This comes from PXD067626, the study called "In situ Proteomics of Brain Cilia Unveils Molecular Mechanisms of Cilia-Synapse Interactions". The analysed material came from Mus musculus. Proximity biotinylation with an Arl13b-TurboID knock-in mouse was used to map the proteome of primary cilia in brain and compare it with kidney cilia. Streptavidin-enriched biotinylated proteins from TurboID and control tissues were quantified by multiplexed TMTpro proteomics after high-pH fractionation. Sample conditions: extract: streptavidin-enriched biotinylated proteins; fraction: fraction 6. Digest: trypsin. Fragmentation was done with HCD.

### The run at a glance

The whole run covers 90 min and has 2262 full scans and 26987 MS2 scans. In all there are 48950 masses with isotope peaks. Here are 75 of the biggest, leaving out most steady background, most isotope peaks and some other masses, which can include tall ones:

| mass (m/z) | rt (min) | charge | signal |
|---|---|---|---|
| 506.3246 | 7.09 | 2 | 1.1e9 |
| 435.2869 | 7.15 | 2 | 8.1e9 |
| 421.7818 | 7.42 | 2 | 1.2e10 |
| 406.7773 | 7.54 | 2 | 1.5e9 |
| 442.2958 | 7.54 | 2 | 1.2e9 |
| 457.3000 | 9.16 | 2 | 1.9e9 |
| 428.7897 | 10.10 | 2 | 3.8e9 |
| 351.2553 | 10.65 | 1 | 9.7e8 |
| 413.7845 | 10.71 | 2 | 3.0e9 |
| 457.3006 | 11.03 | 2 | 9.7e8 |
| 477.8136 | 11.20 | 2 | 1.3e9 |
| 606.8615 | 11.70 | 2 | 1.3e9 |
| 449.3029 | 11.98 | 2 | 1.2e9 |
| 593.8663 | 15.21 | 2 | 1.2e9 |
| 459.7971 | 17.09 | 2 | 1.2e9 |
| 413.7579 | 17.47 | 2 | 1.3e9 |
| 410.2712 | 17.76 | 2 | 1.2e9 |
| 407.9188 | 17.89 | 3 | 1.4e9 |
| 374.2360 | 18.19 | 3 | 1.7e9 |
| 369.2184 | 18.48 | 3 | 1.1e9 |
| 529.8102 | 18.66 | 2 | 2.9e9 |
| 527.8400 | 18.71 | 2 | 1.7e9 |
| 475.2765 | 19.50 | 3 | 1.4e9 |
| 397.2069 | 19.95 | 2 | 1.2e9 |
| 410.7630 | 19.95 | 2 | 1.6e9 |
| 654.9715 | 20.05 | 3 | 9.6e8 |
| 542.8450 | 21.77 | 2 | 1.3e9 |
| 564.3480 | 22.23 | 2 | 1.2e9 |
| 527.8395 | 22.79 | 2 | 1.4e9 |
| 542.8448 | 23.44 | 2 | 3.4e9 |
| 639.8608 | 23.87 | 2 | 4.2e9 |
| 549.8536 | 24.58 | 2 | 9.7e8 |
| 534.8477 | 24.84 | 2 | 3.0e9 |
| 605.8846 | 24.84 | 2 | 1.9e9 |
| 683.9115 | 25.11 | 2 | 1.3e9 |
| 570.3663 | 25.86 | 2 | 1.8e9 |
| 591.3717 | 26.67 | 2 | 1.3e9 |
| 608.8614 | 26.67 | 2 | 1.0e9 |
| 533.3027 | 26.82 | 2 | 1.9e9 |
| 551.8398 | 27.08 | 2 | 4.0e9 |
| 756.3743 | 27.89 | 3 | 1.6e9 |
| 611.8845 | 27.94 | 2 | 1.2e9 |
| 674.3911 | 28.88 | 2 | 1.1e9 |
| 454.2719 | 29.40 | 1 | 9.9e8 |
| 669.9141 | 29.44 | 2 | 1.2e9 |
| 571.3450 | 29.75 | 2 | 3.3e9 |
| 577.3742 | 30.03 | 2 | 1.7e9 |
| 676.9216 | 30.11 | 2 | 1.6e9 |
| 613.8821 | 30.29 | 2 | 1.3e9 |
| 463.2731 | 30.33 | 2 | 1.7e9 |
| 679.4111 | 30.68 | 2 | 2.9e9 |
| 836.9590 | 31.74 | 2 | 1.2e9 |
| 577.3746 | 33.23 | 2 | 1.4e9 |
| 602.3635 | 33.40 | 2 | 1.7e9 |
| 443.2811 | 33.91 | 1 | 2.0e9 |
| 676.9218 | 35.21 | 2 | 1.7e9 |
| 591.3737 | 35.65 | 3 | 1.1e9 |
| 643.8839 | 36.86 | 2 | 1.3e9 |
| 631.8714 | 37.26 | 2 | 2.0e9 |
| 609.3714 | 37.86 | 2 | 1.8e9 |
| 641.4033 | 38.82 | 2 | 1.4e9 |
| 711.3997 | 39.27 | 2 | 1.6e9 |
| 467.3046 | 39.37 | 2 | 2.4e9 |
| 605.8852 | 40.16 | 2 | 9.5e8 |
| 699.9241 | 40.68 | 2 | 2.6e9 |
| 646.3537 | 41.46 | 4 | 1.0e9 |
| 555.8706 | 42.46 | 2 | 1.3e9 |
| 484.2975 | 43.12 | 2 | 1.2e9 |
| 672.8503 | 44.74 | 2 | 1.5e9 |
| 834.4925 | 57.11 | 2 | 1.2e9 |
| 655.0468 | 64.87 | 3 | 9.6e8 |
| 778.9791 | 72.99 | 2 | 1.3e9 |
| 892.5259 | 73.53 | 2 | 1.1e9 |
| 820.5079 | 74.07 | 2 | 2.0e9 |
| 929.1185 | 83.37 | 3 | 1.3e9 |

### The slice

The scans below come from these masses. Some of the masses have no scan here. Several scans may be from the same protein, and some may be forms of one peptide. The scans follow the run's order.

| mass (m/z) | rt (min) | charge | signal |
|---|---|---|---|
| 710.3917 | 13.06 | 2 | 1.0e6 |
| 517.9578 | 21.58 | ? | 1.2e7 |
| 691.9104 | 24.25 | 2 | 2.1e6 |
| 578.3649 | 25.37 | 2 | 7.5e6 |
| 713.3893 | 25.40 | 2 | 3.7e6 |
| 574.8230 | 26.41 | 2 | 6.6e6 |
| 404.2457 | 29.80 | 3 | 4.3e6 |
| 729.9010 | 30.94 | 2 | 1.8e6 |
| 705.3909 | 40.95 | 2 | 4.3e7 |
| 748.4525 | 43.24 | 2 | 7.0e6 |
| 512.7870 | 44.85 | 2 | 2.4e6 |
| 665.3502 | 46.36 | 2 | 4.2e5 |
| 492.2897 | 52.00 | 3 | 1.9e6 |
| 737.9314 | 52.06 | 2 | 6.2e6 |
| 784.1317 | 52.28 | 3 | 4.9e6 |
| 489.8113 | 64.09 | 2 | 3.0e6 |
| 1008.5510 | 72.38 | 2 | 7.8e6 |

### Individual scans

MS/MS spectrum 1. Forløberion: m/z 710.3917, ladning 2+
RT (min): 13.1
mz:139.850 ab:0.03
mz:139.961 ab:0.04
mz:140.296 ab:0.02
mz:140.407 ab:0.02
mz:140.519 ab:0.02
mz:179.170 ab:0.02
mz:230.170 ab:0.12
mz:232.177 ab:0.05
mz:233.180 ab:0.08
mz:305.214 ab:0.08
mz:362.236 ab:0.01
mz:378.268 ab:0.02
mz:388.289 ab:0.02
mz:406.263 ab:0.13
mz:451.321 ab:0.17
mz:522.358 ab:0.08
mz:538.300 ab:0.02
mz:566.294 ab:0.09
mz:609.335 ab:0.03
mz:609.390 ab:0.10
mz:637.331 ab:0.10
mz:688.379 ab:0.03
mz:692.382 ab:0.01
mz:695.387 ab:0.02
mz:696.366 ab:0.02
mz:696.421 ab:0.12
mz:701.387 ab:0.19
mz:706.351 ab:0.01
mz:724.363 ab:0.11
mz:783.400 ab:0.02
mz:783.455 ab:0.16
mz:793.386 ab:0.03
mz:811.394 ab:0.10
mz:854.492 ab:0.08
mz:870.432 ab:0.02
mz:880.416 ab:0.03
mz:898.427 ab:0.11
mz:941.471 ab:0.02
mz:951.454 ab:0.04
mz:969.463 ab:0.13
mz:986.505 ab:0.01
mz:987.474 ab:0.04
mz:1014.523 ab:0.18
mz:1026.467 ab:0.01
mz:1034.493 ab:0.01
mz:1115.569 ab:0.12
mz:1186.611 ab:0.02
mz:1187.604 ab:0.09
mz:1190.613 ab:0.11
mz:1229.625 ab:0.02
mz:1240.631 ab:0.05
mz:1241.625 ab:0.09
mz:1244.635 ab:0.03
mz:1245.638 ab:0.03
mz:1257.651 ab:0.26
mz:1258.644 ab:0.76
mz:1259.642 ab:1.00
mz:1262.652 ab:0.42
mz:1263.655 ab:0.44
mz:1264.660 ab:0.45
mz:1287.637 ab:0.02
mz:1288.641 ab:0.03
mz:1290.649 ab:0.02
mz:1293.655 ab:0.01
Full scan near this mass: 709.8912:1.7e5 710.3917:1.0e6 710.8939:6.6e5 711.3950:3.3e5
What it could be:
* (+304.21)-TC(+57.02)ASSSAK(+304.21) - confident, 99%
Peak identities: {"305.214": "cleaved tag", "378.268": "a1+", "406.263": "b1+", "451.321": "y1+", "522.358": "y2+", "538.300": "a2+", "566.294": "b2+", "609.335": "a3+", "609.390": "y3+", "637.331": "b3+", "696.366": "a4+", "696.421": "y4+", "701.387": "prec-H2O++", "706.351": "b4-H2O+", "724.363": "b4+", "783.400": "a5+", "783.455": "y5+", "793.386": "b5-H2O+", "811.394": "b5+", "854.492": "y6+", "870.432": "a6+", "880.416": "b6-H2O+", "898.427": "b6+", "941.471": "a7+", "951.454": "b7-H2O+", "969.463": "b7+", "1014.523": "y7+"}

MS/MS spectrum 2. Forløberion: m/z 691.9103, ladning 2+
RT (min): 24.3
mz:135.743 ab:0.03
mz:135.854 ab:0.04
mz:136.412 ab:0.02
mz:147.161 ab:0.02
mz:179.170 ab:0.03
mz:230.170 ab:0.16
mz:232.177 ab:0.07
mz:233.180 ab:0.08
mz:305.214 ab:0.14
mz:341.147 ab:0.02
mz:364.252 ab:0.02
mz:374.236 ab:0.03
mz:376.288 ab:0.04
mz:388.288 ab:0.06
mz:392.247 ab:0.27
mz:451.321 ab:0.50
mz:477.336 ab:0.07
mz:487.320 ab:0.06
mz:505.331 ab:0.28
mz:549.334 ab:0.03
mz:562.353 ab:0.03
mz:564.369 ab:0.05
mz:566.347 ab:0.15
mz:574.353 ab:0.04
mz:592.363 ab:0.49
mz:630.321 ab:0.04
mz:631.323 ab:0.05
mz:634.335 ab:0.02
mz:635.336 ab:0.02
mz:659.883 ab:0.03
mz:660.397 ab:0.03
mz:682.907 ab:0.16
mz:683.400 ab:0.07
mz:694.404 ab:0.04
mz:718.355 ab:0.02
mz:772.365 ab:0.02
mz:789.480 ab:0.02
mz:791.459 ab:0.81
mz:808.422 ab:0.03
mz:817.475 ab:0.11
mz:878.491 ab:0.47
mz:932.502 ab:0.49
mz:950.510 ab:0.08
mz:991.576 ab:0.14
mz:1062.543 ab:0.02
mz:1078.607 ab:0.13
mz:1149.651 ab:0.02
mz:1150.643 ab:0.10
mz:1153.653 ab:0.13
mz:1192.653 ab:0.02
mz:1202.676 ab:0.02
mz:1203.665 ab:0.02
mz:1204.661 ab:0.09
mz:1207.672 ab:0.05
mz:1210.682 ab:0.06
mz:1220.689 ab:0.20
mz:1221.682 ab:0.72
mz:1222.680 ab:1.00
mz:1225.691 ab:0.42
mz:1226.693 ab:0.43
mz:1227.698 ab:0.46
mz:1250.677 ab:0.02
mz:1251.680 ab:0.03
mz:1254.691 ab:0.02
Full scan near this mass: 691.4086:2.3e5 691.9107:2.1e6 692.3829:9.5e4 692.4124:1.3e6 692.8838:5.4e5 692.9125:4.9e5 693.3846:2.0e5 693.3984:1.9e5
What it could be:
* (+304.21)-SISPQDK(+304.21) - confident, 99%
Peak identities: {"305.214": "cleaved tag", "341.147": "int. PQD", "364.252": "a1+", "392.247": "b1+", "451.321": "y1+", "477.336": "a2+", "487.320": "b2-H2O+", "505.331": "b2+", "564.369": "a3+", "566.347": "y2+", "574.353": "b3-H2O+", "592.363": "b3+", "682.907": "prec-H2O++", "683.400": "prec-NH3++", "694.404": "y3+", "789.480": "a5+", "791.459": "y4+", "817.475": "b5+", "878.491": "y5+", "932.502": "b6+", "991.576": "y6+"}

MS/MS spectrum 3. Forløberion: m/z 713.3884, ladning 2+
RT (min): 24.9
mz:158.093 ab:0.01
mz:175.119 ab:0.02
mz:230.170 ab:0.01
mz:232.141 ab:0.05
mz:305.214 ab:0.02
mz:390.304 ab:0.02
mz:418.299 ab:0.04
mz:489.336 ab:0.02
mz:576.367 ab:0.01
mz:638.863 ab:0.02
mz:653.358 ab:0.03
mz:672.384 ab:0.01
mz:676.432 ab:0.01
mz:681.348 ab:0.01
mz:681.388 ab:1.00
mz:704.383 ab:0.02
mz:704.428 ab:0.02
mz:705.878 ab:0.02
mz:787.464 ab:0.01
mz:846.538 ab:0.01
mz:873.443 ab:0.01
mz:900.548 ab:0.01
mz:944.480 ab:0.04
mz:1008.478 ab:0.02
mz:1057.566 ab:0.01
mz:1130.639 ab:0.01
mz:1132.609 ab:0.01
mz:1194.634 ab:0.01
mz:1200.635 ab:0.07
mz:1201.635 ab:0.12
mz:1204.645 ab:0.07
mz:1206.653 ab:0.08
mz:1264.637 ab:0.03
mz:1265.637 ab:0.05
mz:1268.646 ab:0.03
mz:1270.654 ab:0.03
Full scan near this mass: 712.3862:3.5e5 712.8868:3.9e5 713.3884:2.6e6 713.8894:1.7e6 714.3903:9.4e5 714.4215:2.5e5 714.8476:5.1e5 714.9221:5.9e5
What it could be:
* (+304.21)-IASQM(+15.99)ITEGR - fairly confident, 90%
Peak identities: {"158.093": "y1-NH3+", "175.119": "y1+", "232.141": "y2+", "305.214": "cleaved tag", "390.304": "a1+", "418.299": "b1+", "489.336": "b2+", "576.367": "b3+", "676.432": "a4+", "681.388": "prec-CH4SO++", "704.383": "prec-H2O++", "704.428": "b4+", "787.464": "b5-CH4SO+", "873.443": "y8-CH4SO+", "900.548": "b6-CH4SO+", "944.480": "y9-CH4SO+", "1008.478": "y9+", "1130.639": "b8-CH4SO+", "1194.634": "b8+"}

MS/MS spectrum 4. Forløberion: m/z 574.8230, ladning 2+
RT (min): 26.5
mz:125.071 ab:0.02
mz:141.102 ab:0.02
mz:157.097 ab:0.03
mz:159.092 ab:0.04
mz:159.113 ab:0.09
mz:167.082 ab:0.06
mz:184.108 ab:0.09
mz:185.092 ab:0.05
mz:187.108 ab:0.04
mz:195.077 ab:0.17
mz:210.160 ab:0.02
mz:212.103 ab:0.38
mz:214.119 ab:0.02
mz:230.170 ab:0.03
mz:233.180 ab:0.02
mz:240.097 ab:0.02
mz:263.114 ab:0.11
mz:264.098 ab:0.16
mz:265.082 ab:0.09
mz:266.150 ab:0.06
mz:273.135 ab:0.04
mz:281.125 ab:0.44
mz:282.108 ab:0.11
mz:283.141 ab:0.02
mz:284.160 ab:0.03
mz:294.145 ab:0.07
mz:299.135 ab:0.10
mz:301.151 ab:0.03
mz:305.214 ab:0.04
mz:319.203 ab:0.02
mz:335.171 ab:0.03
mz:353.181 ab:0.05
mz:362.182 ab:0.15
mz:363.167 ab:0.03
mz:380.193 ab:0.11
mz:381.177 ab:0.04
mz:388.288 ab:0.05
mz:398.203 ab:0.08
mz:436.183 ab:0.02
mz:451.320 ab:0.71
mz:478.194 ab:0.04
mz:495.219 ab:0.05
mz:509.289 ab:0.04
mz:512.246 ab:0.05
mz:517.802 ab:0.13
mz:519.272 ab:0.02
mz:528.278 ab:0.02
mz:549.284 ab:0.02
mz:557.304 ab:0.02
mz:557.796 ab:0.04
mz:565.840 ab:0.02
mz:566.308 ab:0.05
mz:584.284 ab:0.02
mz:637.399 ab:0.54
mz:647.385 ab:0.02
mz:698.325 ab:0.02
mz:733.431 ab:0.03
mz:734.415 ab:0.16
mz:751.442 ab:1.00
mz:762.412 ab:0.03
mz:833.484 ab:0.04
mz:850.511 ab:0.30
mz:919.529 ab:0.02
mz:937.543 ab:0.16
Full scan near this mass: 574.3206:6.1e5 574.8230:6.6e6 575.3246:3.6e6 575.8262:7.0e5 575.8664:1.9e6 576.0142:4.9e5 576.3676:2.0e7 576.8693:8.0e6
What it could be:
* NPSVNWK(+304.21) - confident, 99%
Peak identities: {"157.097": "int. PS-CO", "159.092": "immonium W", "159.113": "int. SV-CO", "167.082": "int. PS-H2O", "184.108": "a2+", "185.092": "int. PS", "187.108": "int. SV", "195.077": "b2-NH3+", "212.103": "b2+", "214.119": "int. VN", "266.150": "int. PSV-H2O", "281.125": "b3-H2O+", "282.108": "b3-NH3+", "283.141": "int. SVN-H2O", "284.160": "int. PSV", "299.135": "b3+", "301.151": "int. SVN", "305.214": "cleaved tag", "380.193": "b4-H2O+", "381.177": "b4-NH3+", "398.203": "b4+", "451.320": "y1+", "495.219": "b5-NH3+", "509.289": "y6-NH3++", "512.246": "b5+", "517.802": "y6++", "566.308": "prec-NH3++", "584.284": "int. PSVNW", "637.399": "y2+", "698.325": "b6+", "733.431": "y3-H2O+", "734.415": "y3-NH3+", "751.442": "y3+", "833.484": "y4-NH3+", "850.511": "y4+", "919.529": "y5-H2O+", "937.543": "y5+"}

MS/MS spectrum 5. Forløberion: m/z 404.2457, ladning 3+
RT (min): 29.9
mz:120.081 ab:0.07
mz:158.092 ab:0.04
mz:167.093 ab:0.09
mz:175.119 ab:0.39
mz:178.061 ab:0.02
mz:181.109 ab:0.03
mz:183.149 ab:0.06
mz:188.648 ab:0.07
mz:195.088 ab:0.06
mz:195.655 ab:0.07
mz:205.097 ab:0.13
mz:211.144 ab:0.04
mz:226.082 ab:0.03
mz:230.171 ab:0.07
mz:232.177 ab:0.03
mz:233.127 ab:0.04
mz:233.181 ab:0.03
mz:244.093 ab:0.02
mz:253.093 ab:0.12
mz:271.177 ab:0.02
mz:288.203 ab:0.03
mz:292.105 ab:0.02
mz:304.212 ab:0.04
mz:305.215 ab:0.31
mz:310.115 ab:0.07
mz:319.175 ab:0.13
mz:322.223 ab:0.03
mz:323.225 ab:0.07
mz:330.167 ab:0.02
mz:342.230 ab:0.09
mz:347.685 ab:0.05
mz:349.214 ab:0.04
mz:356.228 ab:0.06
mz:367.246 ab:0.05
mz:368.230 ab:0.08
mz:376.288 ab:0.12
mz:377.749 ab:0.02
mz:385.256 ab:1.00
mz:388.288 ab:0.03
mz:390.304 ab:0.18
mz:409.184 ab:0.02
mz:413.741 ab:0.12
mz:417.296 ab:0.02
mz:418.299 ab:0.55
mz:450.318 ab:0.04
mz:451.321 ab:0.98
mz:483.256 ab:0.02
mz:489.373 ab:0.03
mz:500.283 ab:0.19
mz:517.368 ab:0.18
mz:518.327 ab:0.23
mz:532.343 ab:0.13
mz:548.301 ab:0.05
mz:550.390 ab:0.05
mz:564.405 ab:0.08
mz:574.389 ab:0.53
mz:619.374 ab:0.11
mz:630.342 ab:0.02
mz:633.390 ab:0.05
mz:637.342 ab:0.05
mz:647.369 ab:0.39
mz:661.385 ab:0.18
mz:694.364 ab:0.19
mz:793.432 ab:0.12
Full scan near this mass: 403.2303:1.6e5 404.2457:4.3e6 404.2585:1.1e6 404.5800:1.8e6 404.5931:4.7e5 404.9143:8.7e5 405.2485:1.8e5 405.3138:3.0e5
What it could be:
* (+304.21)-LVGHDPLR - confident, 99%
Peak identities: {"158.092": "y1-NH3+", "167.093": "int. GH-CO", "175.119": "y1+", "183.149": "int. PL-CO", "195.088": "int. GH", "211.144": "int. PL", "253.093": "int. HD", "271.177": "y2-NH3+", "288.203": "y2+", "305.215": "cleaved tag", "310.115": "int. GHD", "319.175": "y5++", "347.685": "y6++", "356.228": "b4++", "367.246": "y3-H2O+", "368.230": "y3-NH3+", "385.256": "y3+", "390.304": "a1+", "409.184": "int. VGHD", "413.741": "b5++", "418.299": "b1+", "483.256": "y4-NH3+", "489.373": "a2+", "500.283": "y4+", "517.368": "b2+", "574.389": "b3+", "637.342": "y5+", "694.364": "y6+", "793.432": "y7+"}

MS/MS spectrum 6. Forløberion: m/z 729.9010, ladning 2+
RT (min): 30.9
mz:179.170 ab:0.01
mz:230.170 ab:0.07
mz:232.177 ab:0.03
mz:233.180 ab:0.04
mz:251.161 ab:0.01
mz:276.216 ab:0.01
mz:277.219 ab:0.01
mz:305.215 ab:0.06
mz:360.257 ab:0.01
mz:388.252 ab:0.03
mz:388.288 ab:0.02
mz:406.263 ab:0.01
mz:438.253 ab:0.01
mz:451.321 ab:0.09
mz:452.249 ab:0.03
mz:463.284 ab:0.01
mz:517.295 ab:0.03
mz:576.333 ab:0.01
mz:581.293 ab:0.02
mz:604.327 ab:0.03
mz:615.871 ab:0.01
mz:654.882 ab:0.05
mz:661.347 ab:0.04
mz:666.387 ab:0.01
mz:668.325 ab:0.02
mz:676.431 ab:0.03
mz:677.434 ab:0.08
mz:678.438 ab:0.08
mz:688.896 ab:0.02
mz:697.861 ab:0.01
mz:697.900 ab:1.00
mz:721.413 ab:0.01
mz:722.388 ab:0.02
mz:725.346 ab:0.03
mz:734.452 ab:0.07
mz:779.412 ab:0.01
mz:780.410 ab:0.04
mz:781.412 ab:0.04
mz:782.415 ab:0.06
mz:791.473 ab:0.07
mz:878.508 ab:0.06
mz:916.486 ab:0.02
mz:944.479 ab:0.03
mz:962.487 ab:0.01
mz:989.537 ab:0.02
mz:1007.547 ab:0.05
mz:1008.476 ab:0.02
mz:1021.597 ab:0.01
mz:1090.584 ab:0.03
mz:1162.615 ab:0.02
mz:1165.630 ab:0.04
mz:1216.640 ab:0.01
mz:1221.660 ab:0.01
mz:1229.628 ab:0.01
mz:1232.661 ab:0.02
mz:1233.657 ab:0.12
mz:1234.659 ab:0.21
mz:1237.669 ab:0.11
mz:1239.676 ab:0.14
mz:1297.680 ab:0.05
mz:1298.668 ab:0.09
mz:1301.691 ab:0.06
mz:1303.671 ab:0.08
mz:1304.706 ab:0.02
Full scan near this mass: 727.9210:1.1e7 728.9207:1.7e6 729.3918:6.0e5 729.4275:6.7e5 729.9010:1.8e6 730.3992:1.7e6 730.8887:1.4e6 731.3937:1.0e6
What it could be:
* (+304.21)-M(+15.99)ESGPWK(+304.21) - fairly confident, 90%
Peak identities: {"305.215": "cleaved tag", "451.321": "y1+", "452.249": "b1+", "517.295": "b2-CH4SO+", "581.293": "b2+", "604.327": "b3-CH4SO+", "661.347": "b4-CH4SO+", "668.325": "b3+", "697.900": "prec-CH4SO++", "725.346": "b4+", "734.452": "y3+", "791.473": "y4+", "878.508": "y5+", "944.479": "b6-CH4SO+", "989.537": "y6-H2O+", "1007.547": "y6+", "1008.476": "b6+"}

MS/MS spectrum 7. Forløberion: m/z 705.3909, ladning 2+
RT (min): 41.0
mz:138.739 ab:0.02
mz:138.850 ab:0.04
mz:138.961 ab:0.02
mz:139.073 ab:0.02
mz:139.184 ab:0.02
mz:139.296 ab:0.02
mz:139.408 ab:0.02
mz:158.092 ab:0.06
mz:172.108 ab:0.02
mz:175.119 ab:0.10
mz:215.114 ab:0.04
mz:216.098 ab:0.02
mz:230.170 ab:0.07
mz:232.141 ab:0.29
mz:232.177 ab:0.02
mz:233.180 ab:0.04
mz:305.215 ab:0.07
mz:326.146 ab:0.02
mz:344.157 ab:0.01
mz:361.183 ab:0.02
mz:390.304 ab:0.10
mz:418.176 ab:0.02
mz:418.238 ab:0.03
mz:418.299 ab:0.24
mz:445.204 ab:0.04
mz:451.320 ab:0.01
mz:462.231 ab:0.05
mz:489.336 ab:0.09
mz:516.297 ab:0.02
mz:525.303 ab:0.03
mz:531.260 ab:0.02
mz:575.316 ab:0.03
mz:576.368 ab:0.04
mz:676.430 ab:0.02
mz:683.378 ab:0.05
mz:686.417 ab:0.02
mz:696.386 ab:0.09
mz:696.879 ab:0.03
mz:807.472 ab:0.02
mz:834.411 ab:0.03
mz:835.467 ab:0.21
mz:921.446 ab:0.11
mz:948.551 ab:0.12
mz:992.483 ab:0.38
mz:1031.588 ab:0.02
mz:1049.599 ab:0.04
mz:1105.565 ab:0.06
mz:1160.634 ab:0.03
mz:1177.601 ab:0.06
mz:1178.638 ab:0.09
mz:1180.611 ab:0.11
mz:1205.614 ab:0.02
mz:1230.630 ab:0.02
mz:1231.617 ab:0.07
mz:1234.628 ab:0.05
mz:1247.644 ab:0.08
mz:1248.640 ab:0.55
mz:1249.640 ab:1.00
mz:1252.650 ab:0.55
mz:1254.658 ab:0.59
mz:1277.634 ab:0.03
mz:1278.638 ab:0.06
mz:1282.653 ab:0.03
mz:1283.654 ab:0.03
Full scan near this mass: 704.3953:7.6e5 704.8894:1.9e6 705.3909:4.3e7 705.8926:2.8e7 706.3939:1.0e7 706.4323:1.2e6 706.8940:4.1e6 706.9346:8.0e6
Compared with scan 3, this peptide measures about 16.00 Da lighter. Shared peaks include that scan's b1+, b2+, b3+, y1+ and y2+. Shifted by that mass: that scan's b8+ to 1178.638, y9+ to 992.483.
What it could be:
* (+304.21)-IASQMITEGR - confident, 99%
Peak identities: {"158.092": "y1-NH3+", "175.119": "y1+", "215.114": "y2-NH3+", "232.141": "y2+", "305.215": "cleaved tag", "344.157": "y3-NH3+", "361.183": "y3+", "390.304": "a1+", "418.176": "int. ASQM", "418.299": "b1+", "445.204": "y4-NH3+", "462.231": "y4+", "489.336": "b2+", "575.316": "y5+", "576.368": "b3+", "686.417": "b4-H2O+", "696.386": "prec-H2O++", "696.879": "prec-NH3++", "807.472": "a5+", "834.411": "y7+", "835.467": "b5+", "921.446": "y8+", "948.551": "b6+", "992.483": "y9+", "1031.588": "b7-H2O+", "1049.599": "b7+", "1160.634": "b8-H2O+", "1178.638": "b8+"}

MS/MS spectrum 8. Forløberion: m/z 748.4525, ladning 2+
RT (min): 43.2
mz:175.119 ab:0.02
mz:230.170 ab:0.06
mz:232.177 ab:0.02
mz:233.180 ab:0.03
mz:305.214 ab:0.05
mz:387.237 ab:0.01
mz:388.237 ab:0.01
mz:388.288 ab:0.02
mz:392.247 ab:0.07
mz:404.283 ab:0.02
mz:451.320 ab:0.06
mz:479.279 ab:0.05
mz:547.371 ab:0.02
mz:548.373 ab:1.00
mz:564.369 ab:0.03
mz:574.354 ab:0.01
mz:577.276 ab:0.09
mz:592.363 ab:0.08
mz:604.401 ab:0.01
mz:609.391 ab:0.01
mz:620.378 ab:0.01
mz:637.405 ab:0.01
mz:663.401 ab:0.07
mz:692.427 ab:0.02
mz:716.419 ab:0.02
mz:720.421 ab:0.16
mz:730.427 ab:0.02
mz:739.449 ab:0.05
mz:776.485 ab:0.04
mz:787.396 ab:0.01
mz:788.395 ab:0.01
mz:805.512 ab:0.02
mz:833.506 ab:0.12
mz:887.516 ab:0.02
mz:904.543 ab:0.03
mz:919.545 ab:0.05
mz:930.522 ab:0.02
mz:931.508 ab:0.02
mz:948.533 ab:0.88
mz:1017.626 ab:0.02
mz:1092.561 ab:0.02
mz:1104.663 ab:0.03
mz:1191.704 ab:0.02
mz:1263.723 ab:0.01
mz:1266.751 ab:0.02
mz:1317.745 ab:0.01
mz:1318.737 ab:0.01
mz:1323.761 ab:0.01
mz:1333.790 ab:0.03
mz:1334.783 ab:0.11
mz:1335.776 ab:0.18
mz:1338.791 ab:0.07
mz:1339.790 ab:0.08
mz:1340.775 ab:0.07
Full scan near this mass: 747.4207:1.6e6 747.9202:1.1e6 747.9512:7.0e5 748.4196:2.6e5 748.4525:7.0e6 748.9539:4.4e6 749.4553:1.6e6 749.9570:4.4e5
What it could be:
* (+304.21)-SSLQLDPK(+304.21) - confident, 99%
Peak identities: {"305.214": "cleaved tag", "392.247": "b1+", "451.320": "y1+", "479.279": "b2+", "548.373": "y2+", "564.369": "a3+", "574.354": "b3-H2O+", "592.363": "b3+", "663.401": "y3+", "692.427": "a4+", "720.421": "b4+", "739.449": "prec-H2O++", "776.485": "y4+", "805.512": "a5+", "833.506": "b5+", "887.516": "y5-NH3+", "904.543": "y5+", "930.522": "b6-H2O+", "931.508": "b6-NH3+", "948.533": "b6+", "1017.626": "y6+", "1104.663": "y7+"}

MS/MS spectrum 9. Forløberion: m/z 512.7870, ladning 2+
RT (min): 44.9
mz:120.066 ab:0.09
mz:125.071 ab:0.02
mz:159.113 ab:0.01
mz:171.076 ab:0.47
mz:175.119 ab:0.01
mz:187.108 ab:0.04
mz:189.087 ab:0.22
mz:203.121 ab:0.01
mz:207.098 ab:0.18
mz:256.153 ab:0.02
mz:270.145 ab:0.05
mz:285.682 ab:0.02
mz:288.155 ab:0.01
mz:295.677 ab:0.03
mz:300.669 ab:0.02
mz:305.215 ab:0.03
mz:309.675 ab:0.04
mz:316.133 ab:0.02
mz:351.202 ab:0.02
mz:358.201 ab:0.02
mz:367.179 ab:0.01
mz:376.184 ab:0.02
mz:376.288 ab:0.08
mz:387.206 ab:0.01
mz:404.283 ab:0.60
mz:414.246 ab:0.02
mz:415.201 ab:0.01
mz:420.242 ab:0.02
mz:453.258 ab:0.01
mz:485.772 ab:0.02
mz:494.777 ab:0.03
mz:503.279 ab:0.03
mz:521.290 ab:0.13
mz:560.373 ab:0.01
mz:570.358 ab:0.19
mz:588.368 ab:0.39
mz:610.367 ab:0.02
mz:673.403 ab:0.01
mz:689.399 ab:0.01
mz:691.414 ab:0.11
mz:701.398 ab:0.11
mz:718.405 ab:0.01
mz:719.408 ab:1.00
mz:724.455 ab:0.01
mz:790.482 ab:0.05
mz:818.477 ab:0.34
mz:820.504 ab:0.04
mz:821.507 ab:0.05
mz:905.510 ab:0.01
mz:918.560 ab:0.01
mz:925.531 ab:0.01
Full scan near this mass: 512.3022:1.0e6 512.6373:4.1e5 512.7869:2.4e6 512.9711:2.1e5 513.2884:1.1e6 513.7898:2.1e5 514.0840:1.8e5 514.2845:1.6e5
What it could be:
* (+304.21)-VPSMVST - fairly confident, 95%
Peak identities: {"120.066": "y1+", "159.113": "int. VS-CO", "187.108": "int. VS", "189.087": "y2-H2O+", "207.098": "y2+", "288.155": "y3-H2O+", "305.215": "cleaved tag", "316.133": "int. PSM", "376.288": "a1+", "404.283": "b1+", "415.201": "int. PSMV", "560.373": "a3+", "570.358": "b3-H2O+", "588.368": "b3+", "691.414": "a4+", "701.398": "b4-H2O+", "719.408": "b4+", "790.482": "a5+", "818.477": "b5+", "905.510": "b6+"}

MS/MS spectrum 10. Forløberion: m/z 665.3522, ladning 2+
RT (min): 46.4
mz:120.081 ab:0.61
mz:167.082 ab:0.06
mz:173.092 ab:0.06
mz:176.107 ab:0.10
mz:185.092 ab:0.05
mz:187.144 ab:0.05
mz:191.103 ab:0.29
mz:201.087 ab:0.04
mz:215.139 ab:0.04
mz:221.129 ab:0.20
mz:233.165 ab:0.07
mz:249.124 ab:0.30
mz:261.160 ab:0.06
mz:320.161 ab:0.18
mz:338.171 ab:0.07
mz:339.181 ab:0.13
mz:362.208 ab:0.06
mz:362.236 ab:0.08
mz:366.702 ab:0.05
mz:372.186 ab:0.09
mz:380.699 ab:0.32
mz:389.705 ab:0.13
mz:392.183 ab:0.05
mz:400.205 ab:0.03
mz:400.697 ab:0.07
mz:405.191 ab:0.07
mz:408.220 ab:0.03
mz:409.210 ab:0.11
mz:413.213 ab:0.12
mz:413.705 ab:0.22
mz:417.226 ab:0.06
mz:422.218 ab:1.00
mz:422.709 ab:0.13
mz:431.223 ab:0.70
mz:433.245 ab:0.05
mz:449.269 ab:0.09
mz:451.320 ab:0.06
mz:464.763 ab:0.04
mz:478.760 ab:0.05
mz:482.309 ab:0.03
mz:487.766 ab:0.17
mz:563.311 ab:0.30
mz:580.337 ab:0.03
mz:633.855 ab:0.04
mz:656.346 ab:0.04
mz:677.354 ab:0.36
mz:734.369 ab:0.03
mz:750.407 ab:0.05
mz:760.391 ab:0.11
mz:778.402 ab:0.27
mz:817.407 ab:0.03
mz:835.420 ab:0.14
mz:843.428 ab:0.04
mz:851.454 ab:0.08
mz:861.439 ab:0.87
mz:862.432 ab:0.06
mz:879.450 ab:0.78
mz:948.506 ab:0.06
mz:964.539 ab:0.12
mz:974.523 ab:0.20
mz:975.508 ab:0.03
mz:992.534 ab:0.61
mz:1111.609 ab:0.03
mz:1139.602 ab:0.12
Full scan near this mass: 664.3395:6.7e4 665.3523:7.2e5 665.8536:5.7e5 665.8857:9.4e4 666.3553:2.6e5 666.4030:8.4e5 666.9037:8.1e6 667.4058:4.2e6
What it could be:
* (+304.21)-GSNNTTLFTA - confident, 99%
Peak identities: {"120.081": "immonium F", "173.092": "y2-H2O+", "187.144": "int. TL-CO", "191.103": "y2+", "215.139": "int. TL", "221.129": "int. FT-CO", "233.165": "int. LF-CO", "249.124": "int. FT", "261.160": "int. LF", "320.161": "y3-H2O+", "338.171": "y3+", "362.208": "int. TLF", "362.236": "b1+", "433.245": "y4-H2O+", "449.269": "b2+", "563.311": "b3+", "656.346": "prec-H2O++", "677.354": "b4+", "750.407": "a5+", "760.391": "b5-H2O+", "778.402": "b5+", "851.454": "a6+", "861.439": "b6-H2O+", "879.450": "b6+", "964.539": "a7+", "974.523": "b7-H2O+", "975.508": "b7-NH3+", "992.534": "b7+", "1111.609": "a8+", "1139.602": "b8+"}

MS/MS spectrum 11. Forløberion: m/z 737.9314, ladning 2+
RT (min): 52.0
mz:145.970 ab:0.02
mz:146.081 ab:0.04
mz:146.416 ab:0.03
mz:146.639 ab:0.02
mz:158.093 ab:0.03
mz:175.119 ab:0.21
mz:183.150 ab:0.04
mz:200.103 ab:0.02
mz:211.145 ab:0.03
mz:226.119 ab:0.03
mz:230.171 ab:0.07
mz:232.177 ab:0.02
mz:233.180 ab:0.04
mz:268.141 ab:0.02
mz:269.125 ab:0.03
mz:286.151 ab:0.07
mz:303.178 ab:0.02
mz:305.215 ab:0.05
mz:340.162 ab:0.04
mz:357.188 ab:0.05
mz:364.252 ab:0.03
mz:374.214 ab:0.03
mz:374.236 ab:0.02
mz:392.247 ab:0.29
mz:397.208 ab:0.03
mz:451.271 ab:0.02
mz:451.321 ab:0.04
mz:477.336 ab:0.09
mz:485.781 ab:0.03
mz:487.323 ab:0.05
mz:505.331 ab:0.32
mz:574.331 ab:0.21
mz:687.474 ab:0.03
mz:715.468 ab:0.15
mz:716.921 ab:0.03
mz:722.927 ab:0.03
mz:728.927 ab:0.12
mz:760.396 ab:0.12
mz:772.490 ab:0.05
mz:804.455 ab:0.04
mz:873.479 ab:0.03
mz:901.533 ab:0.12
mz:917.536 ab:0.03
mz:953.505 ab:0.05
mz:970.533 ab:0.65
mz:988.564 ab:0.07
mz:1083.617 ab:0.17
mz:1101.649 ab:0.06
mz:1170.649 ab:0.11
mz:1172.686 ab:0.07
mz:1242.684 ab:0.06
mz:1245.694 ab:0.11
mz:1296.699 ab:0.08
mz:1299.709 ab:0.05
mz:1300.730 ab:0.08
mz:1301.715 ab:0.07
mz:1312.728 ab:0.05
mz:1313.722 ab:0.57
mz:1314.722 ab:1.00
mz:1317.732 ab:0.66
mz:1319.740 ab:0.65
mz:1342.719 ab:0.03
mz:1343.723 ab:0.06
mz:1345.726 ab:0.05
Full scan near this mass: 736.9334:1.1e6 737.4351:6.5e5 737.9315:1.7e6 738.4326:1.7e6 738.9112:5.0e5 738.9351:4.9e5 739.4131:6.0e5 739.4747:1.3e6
What it could be:
* (+304.21)-SLPIGESLAQR - confident, 99%
Peak identities: {"158.093": "y1-NH3+", "175.119": "y1+", "183.150": "int. LP-CO", "200.103": "int. AQ", "211.145": "int. LP", "286.151": "y2-NH3+", "303.178": "y2+", "305.215": "cleaved tag", "357.188": "y3-NH3+", "364.252": "a1+", "374.214": "y3+", "392.247": "b1+", "397.208": "int. PIGE", "477.336": "a2+", "487.323": "b2-H2O+", "505.331": "b2+", "574.331": "y5+", "687.474": "a4+", "715.468": "b4+", "728.927": "prec-H2O++", "760.396": "y7+", "772.490": "b5+", "873.479": "y8+", "901.533": "b6+", "953.505": "y9-NH3+", "970.533": "y9+", "988.564": "b7+", "1083.617": "y10+", "1101.649": "b8+", "1172.686": "b9+"}

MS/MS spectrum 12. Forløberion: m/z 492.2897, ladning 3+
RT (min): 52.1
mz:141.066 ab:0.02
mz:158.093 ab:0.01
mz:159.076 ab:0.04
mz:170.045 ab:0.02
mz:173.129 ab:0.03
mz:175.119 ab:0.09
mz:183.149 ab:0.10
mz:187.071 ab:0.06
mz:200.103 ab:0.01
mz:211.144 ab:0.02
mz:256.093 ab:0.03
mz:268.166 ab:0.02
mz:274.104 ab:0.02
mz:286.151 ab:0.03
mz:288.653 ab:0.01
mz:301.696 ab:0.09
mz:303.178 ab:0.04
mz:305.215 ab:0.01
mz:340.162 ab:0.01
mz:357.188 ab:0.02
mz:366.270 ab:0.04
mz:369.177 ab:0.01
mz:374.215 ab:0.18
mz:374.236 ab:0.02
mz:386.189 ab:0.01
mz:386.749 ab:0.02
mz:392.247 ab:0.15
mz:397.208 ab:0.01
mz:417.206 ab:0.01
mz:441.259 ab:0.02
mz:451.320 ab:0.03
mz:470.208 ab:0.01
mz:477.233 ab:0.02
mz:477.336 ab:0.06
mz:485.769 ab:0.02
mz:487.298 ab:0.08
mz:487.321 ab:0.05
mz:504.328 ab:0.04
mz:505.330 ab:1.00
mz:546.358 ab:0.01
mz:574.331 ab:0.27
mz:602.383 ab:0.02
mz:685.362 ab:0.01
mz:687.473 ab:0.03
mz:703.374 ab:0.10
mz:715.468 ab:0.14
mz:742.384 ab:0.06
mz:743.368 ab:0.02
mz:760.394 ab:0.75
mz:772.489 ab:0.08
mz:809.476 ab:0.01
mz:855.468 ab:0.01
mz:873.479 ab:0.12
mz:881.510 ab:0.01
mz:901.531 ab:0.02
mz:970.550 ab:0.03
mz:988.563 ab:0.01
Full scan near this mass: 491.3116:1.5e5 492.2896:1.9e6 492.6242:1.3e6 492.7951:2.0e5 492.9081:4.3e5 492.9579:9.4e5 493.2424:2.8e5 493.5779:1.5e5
The same neutral mass as scan 11, at another charge and at about the same time. Shared peaks include that scan's b6+, b7+, y1+, y2+, y3+, y5+, y7+ and y8+.
What it could be:
* (+304.21)-SLPIGESLAQR - confident, 99%
Peak identities: {"158.093": "y1-NH3+", "159.076": "int. GE-CO", "175.119": "y1+", "183.149": "int. LP-CO", "187.071": "int. GE", "200.103": "int. AQ", "211.144": "int. LP", "256.093": "int. GES-H2O", "268.166": "int. PIG", "274.104": "int. GES", "286.151": "y2-NH3+", "303.178": "y2+", "305.215": "cleaved tag", "357.188": "y3-NH3+", "374.215": "y3+", "392.247": "b1+", "397.208": "int. PIGE", "477.336": "a2+", "485.769": "y9++", "487.298": "y4+", "487.321": "b2-H2O+", "505.330": "b2+", "574.331": "y5+", "602.383": "b3+", "685.362": "y6-H2O+", "687.473": "a4+", "703.374": "y6+", "715.468": "b4+", "742.384": "y7-H2O+", "743.368": "y7-NH3+", "760.394": "y7+", "772.489": "b5+", "855.468": "y8-H2O+", "873.479": "y8+", "901.531": "b6+", "988.563": "b7+"}

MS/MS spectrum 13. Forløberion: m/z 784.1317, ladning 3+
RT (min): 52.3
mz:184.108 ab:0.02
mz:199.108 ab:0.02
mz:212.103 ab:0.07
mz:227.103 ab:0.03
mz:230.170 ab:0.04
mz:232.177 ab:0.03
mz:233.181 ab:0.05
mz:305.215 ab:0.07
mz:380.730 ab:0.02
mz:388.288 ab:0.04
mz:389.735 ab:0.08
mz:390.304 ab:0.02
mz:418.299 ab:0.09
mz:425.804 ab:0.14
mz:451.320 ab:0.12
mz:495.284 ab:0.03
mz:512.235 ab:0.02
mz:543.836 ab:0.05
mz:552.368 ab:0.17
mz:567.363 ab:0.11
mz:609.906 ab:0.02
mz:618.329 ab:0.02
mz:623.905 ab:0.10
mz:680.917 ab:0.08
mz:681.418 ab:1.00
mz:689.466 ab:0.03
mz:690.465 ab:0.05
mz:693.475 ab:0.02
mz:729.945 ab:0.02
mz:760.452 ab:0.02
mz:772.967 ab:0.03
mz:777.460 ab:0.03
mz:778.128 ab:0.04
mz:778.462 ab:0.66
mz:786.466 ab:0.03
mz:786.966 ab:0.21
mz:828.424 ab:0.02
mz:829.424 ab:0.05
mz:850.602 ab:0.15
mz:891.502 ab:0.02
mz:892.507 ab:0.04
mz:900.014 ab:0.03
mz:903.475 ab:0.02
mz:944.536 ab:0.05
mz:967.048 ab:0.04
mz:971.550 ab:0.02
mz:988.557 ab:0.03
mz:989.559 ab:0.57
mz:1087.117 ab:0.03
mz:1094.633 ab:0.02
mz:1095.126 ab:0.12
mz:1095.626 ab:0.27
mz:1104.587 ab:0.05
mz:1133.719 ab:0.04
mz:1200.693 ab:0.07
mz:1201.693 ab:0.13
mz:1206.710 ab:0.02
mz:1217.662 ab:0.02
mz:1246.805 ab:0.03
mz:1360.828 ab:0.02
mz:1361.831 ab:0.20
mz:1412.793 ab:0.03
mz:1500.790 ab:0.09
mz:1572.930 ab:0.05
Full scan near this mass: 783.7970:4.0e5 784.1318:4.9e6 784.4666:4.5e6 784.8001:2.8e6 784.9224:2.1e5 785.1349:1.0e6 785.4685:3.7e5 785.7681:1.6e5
What it could be:
* (+304.21)-LK(+304.21)PGEIDPNPETK(+304.21) - confident, 99%
Peak identities: {"184.108": "int. PN-CO", "199.108": "int. PE-CO", "212.103": "int. PN", "227.103": "int. PE", "305.215": "cleaved tag", "380.730": "y4-H2O++", "389.735": "y4++", "390.304": "a1+", "418.299": "b1+", "425.804": "b2++", "451.320": "y1+", "495.284": "y6++", "512.235": "int. PGEID", "552.368": "y2+", "567.363": "b5++", "623.905": "b6++", "729.945": "b8++", "760.452": "y4-H2O+", "778.128": "prec-H2O+++", "778.462": "y4+", "786.966": "b9++", "850.602": "b2+", "891.502": "b11-NH3++", "892.507": "y5+", "900.014": "b11++", "967.048": "y12++", "971.550": "y6-H2O+", "989.559": "y6+", "1104.587": "y7+", "1133.719": "b5+", "1217.662": "y8+", "1246.805": "b6+", "1361.831": "b7+", "1500.790": "y11+", "1572.930": "b9+"}

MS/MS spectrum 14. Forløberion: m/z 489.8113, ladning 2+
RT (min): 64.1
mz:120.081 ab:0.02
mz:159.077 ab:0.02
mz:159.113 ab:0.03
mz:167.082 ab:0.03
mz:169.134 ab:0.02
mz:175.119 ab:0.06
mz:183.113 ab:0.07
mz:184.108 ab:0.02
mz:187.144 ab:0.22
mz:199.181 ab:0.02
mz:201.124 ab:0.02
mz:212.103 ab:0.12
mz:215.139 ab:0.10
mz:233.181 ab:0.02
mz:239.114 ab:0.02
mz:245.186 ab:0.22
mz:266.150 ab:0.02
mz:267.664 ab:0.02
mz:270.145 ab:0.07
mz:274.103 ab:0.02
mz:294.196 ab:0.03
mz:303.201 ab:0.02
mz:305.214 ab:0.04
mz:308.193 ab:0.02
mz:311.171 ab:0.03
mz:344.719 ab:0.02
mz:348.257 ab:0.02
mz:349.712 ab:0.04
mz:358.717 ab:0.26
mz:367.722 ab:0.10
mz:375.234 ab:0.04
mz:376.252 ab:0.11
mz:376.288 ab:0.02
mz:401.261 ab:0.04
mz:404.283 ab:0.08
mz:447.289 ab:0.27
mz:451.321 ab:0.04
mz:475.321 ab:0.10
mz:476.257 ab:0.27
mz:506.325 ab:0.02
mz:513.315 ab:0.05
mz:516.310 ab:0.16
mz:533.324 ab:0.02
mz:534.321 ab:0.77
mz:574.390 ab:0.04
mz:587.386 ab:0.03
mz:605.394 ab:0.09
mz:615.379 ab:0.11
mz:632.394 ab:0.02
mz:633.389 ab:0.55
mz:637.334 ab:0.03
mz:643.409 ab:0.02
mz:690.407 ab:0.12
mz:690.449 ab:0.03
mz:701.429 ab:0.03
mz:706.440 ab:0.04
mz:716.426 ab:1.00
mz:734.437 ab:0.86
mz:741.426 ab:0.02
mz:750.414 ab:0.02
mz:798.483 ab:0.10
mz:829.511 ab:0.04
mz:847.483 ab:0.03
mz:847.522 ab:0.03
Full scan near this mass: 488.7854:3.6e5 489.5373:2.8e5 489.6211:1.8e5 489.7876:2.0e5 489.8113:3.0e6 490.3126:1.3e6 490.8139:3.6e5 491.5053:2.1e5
What it could be:
* (+304.21)-AASVTLL - confident, 98%
Peak identities: {"159.077": "int. AS", "183.113": "int. VT-H2O", "187.144": "int. TL-CO", "201.124": "int. VT", "215.139": "int. TL", "245.186": "y2+", "305.214": "cleaved tag", "348.257": "a1+", "376.252": "b1+", "447.289": "b2+", "506.325": "a3+", "516.310": "b3-H2O+", "534.321": "b3+", "605.394": "a4+", "615.379": "b4-H2O+", "633.389": "b4+", "706.440": "a5+", "716.426": "b5-H2O+", "734.437": "b5+", "829.511": "b6-H2O+", "847.522": "b6+"}

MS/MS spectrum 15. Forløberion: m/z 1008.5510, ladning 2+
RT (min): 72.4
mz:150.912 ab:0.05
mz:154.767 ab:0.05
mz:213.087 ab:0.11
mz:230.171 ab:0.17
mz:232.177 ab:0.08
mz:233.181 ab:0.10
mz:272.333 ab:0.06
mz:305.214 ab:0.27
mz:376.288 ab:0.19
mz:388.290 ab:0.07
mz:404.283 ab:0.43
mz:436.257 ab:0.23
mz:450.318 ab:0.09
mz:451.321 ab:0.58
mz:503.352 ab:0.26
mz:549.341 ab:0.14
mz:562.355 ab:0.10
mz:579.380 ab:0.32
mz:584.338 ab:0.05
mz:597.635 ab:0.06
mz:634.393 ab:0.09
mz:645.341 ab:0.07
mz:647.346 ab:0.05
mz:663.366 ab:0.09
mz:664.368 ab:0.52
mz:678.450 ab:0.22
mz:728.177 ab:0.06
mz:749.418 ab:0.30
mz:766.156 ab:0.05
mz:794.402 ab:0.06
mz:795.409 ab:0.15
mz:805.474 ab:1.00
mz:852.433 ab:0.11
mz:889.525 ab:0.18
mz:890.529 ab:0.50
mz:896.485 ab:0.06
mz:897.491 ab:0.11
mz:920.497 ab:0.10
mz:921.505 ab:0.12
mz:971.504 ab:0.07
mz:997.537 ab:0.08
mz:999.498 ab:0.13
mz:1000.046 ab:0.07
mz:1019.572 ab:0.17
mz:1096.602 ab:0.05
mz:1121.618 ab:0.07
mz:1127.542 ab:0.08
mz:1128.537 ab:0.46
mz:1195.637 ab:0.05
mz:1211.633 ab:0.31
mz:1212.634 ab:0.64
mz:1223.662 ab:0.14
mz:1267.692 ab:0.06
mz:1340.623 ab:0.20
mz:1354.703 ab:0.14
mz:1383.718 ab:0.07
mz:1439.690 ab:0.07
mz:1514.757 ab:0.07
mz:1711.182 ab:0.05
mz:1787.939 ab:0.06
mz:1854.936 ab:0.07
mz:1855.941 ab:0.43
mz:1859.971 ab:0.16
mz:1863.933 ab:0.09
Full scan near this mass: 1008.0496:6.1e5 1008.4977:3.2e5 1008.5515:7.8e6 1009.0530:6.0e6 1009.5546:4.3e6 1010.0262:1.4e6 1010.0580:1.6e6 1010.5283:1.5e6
What it could be:
* (+304.21)-VVMDFTVDPEQK(+304.21) - confident, 99%
Peak identities: {"305.214": "cleaved tag", "376.288": "a1+", "404.283": "b1+", "451.321": "y1+", "503.352": "b2+", "562.355": "y2-NH3+", "579.380": "y2+", "634.393": "b3+", "749.418": "b4+", "805.474": "y4+", "896.485": "b5+", "920.497": "y5+", "997.537": "b6+", "1000.046": "prec-NH3++", "1019.572": "y6+", "1096.602": "b7+", "1211.633": "b8+", "1267.692": "y8+"}

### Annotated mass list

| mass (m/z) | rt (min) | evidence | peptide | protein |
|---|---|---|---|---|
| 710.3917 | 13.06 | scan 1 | (+304.21)-TC(+57.02)ASSSAK(+304.21) | Asap1 |
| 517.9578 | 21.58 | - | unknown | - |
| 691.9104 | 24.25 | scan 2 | (+304.21)-SISPQDK(+304.21) | Asap1 |
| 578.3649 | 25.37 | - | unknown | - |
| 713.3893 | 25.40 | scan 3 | (+304.21)-IASQM(+15.99)ITEGR | Cops4 |
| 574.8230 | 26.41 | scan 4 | NPSVNWK(+304.21) | Cse1l |
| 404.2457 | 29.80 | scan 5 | (+304.21)-LVGHDPLR | Ptcd3 |
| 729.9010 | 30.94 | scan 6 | (+304.21)-M(+15.99)ESGPWK(+304.21) | Ptcd3 |
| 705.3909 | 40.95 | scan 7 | (+304.21)-IASQMITEGR | Cops4 |
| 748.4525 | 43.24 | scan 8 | (+304.21)-SSLQLDPK(+304.21) | Asap1 |
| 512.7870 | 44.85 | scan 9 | (+304.21)-VPSMVST | Cse1l |
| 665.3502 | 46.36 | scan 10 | (+304.21)-GSNNTTLFTA | Cse1l |
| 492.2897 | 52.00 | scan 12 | (+304.21)-SLPIGESLAQR | Ptcd3 |
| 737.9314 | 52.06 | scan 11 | (+304.21)-SLPIGESLAQR | Ptcd3 |
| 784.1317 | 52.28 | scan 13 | (+304.21)-LK(+304.21)PGEIDPNPETK(+304.21) | Cdc5l |
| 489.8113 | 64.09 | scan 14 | (+304.21)-AASVTLL | Cse1l (or a close relative) |
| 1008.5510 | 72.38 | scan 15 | (+304.21)-VVMDFTVDPEQK(+304.21) | Ptcd3 |

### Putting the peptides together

- Scans 1, 2 and 8: 3 peptides of Arf-GAP with SH3 domain, ANK repeat and PH domain-containing protein 1 (Asap1, Q9QWY8). These scans cover residues 295-302, 571-578 and 759-765 of its 1147 residues.
- Scans 4, 9, 10 and 14: 4 peptides of Exportin-2 (Cse1l, Q9ERK4). These scans cover residues 419-425, 534-543, 943-949 and 965-971 of its 971 residues. 1 of the peptides could also come from a close relative.
- Scans 5, 6, 11, 12 and 15: 4 peptides of Small ribosomal subunit protein mS39 (Ptcd3, Q14C51). These scans cover residues 232-238, 447-454 and 638-660 of its 685 residues.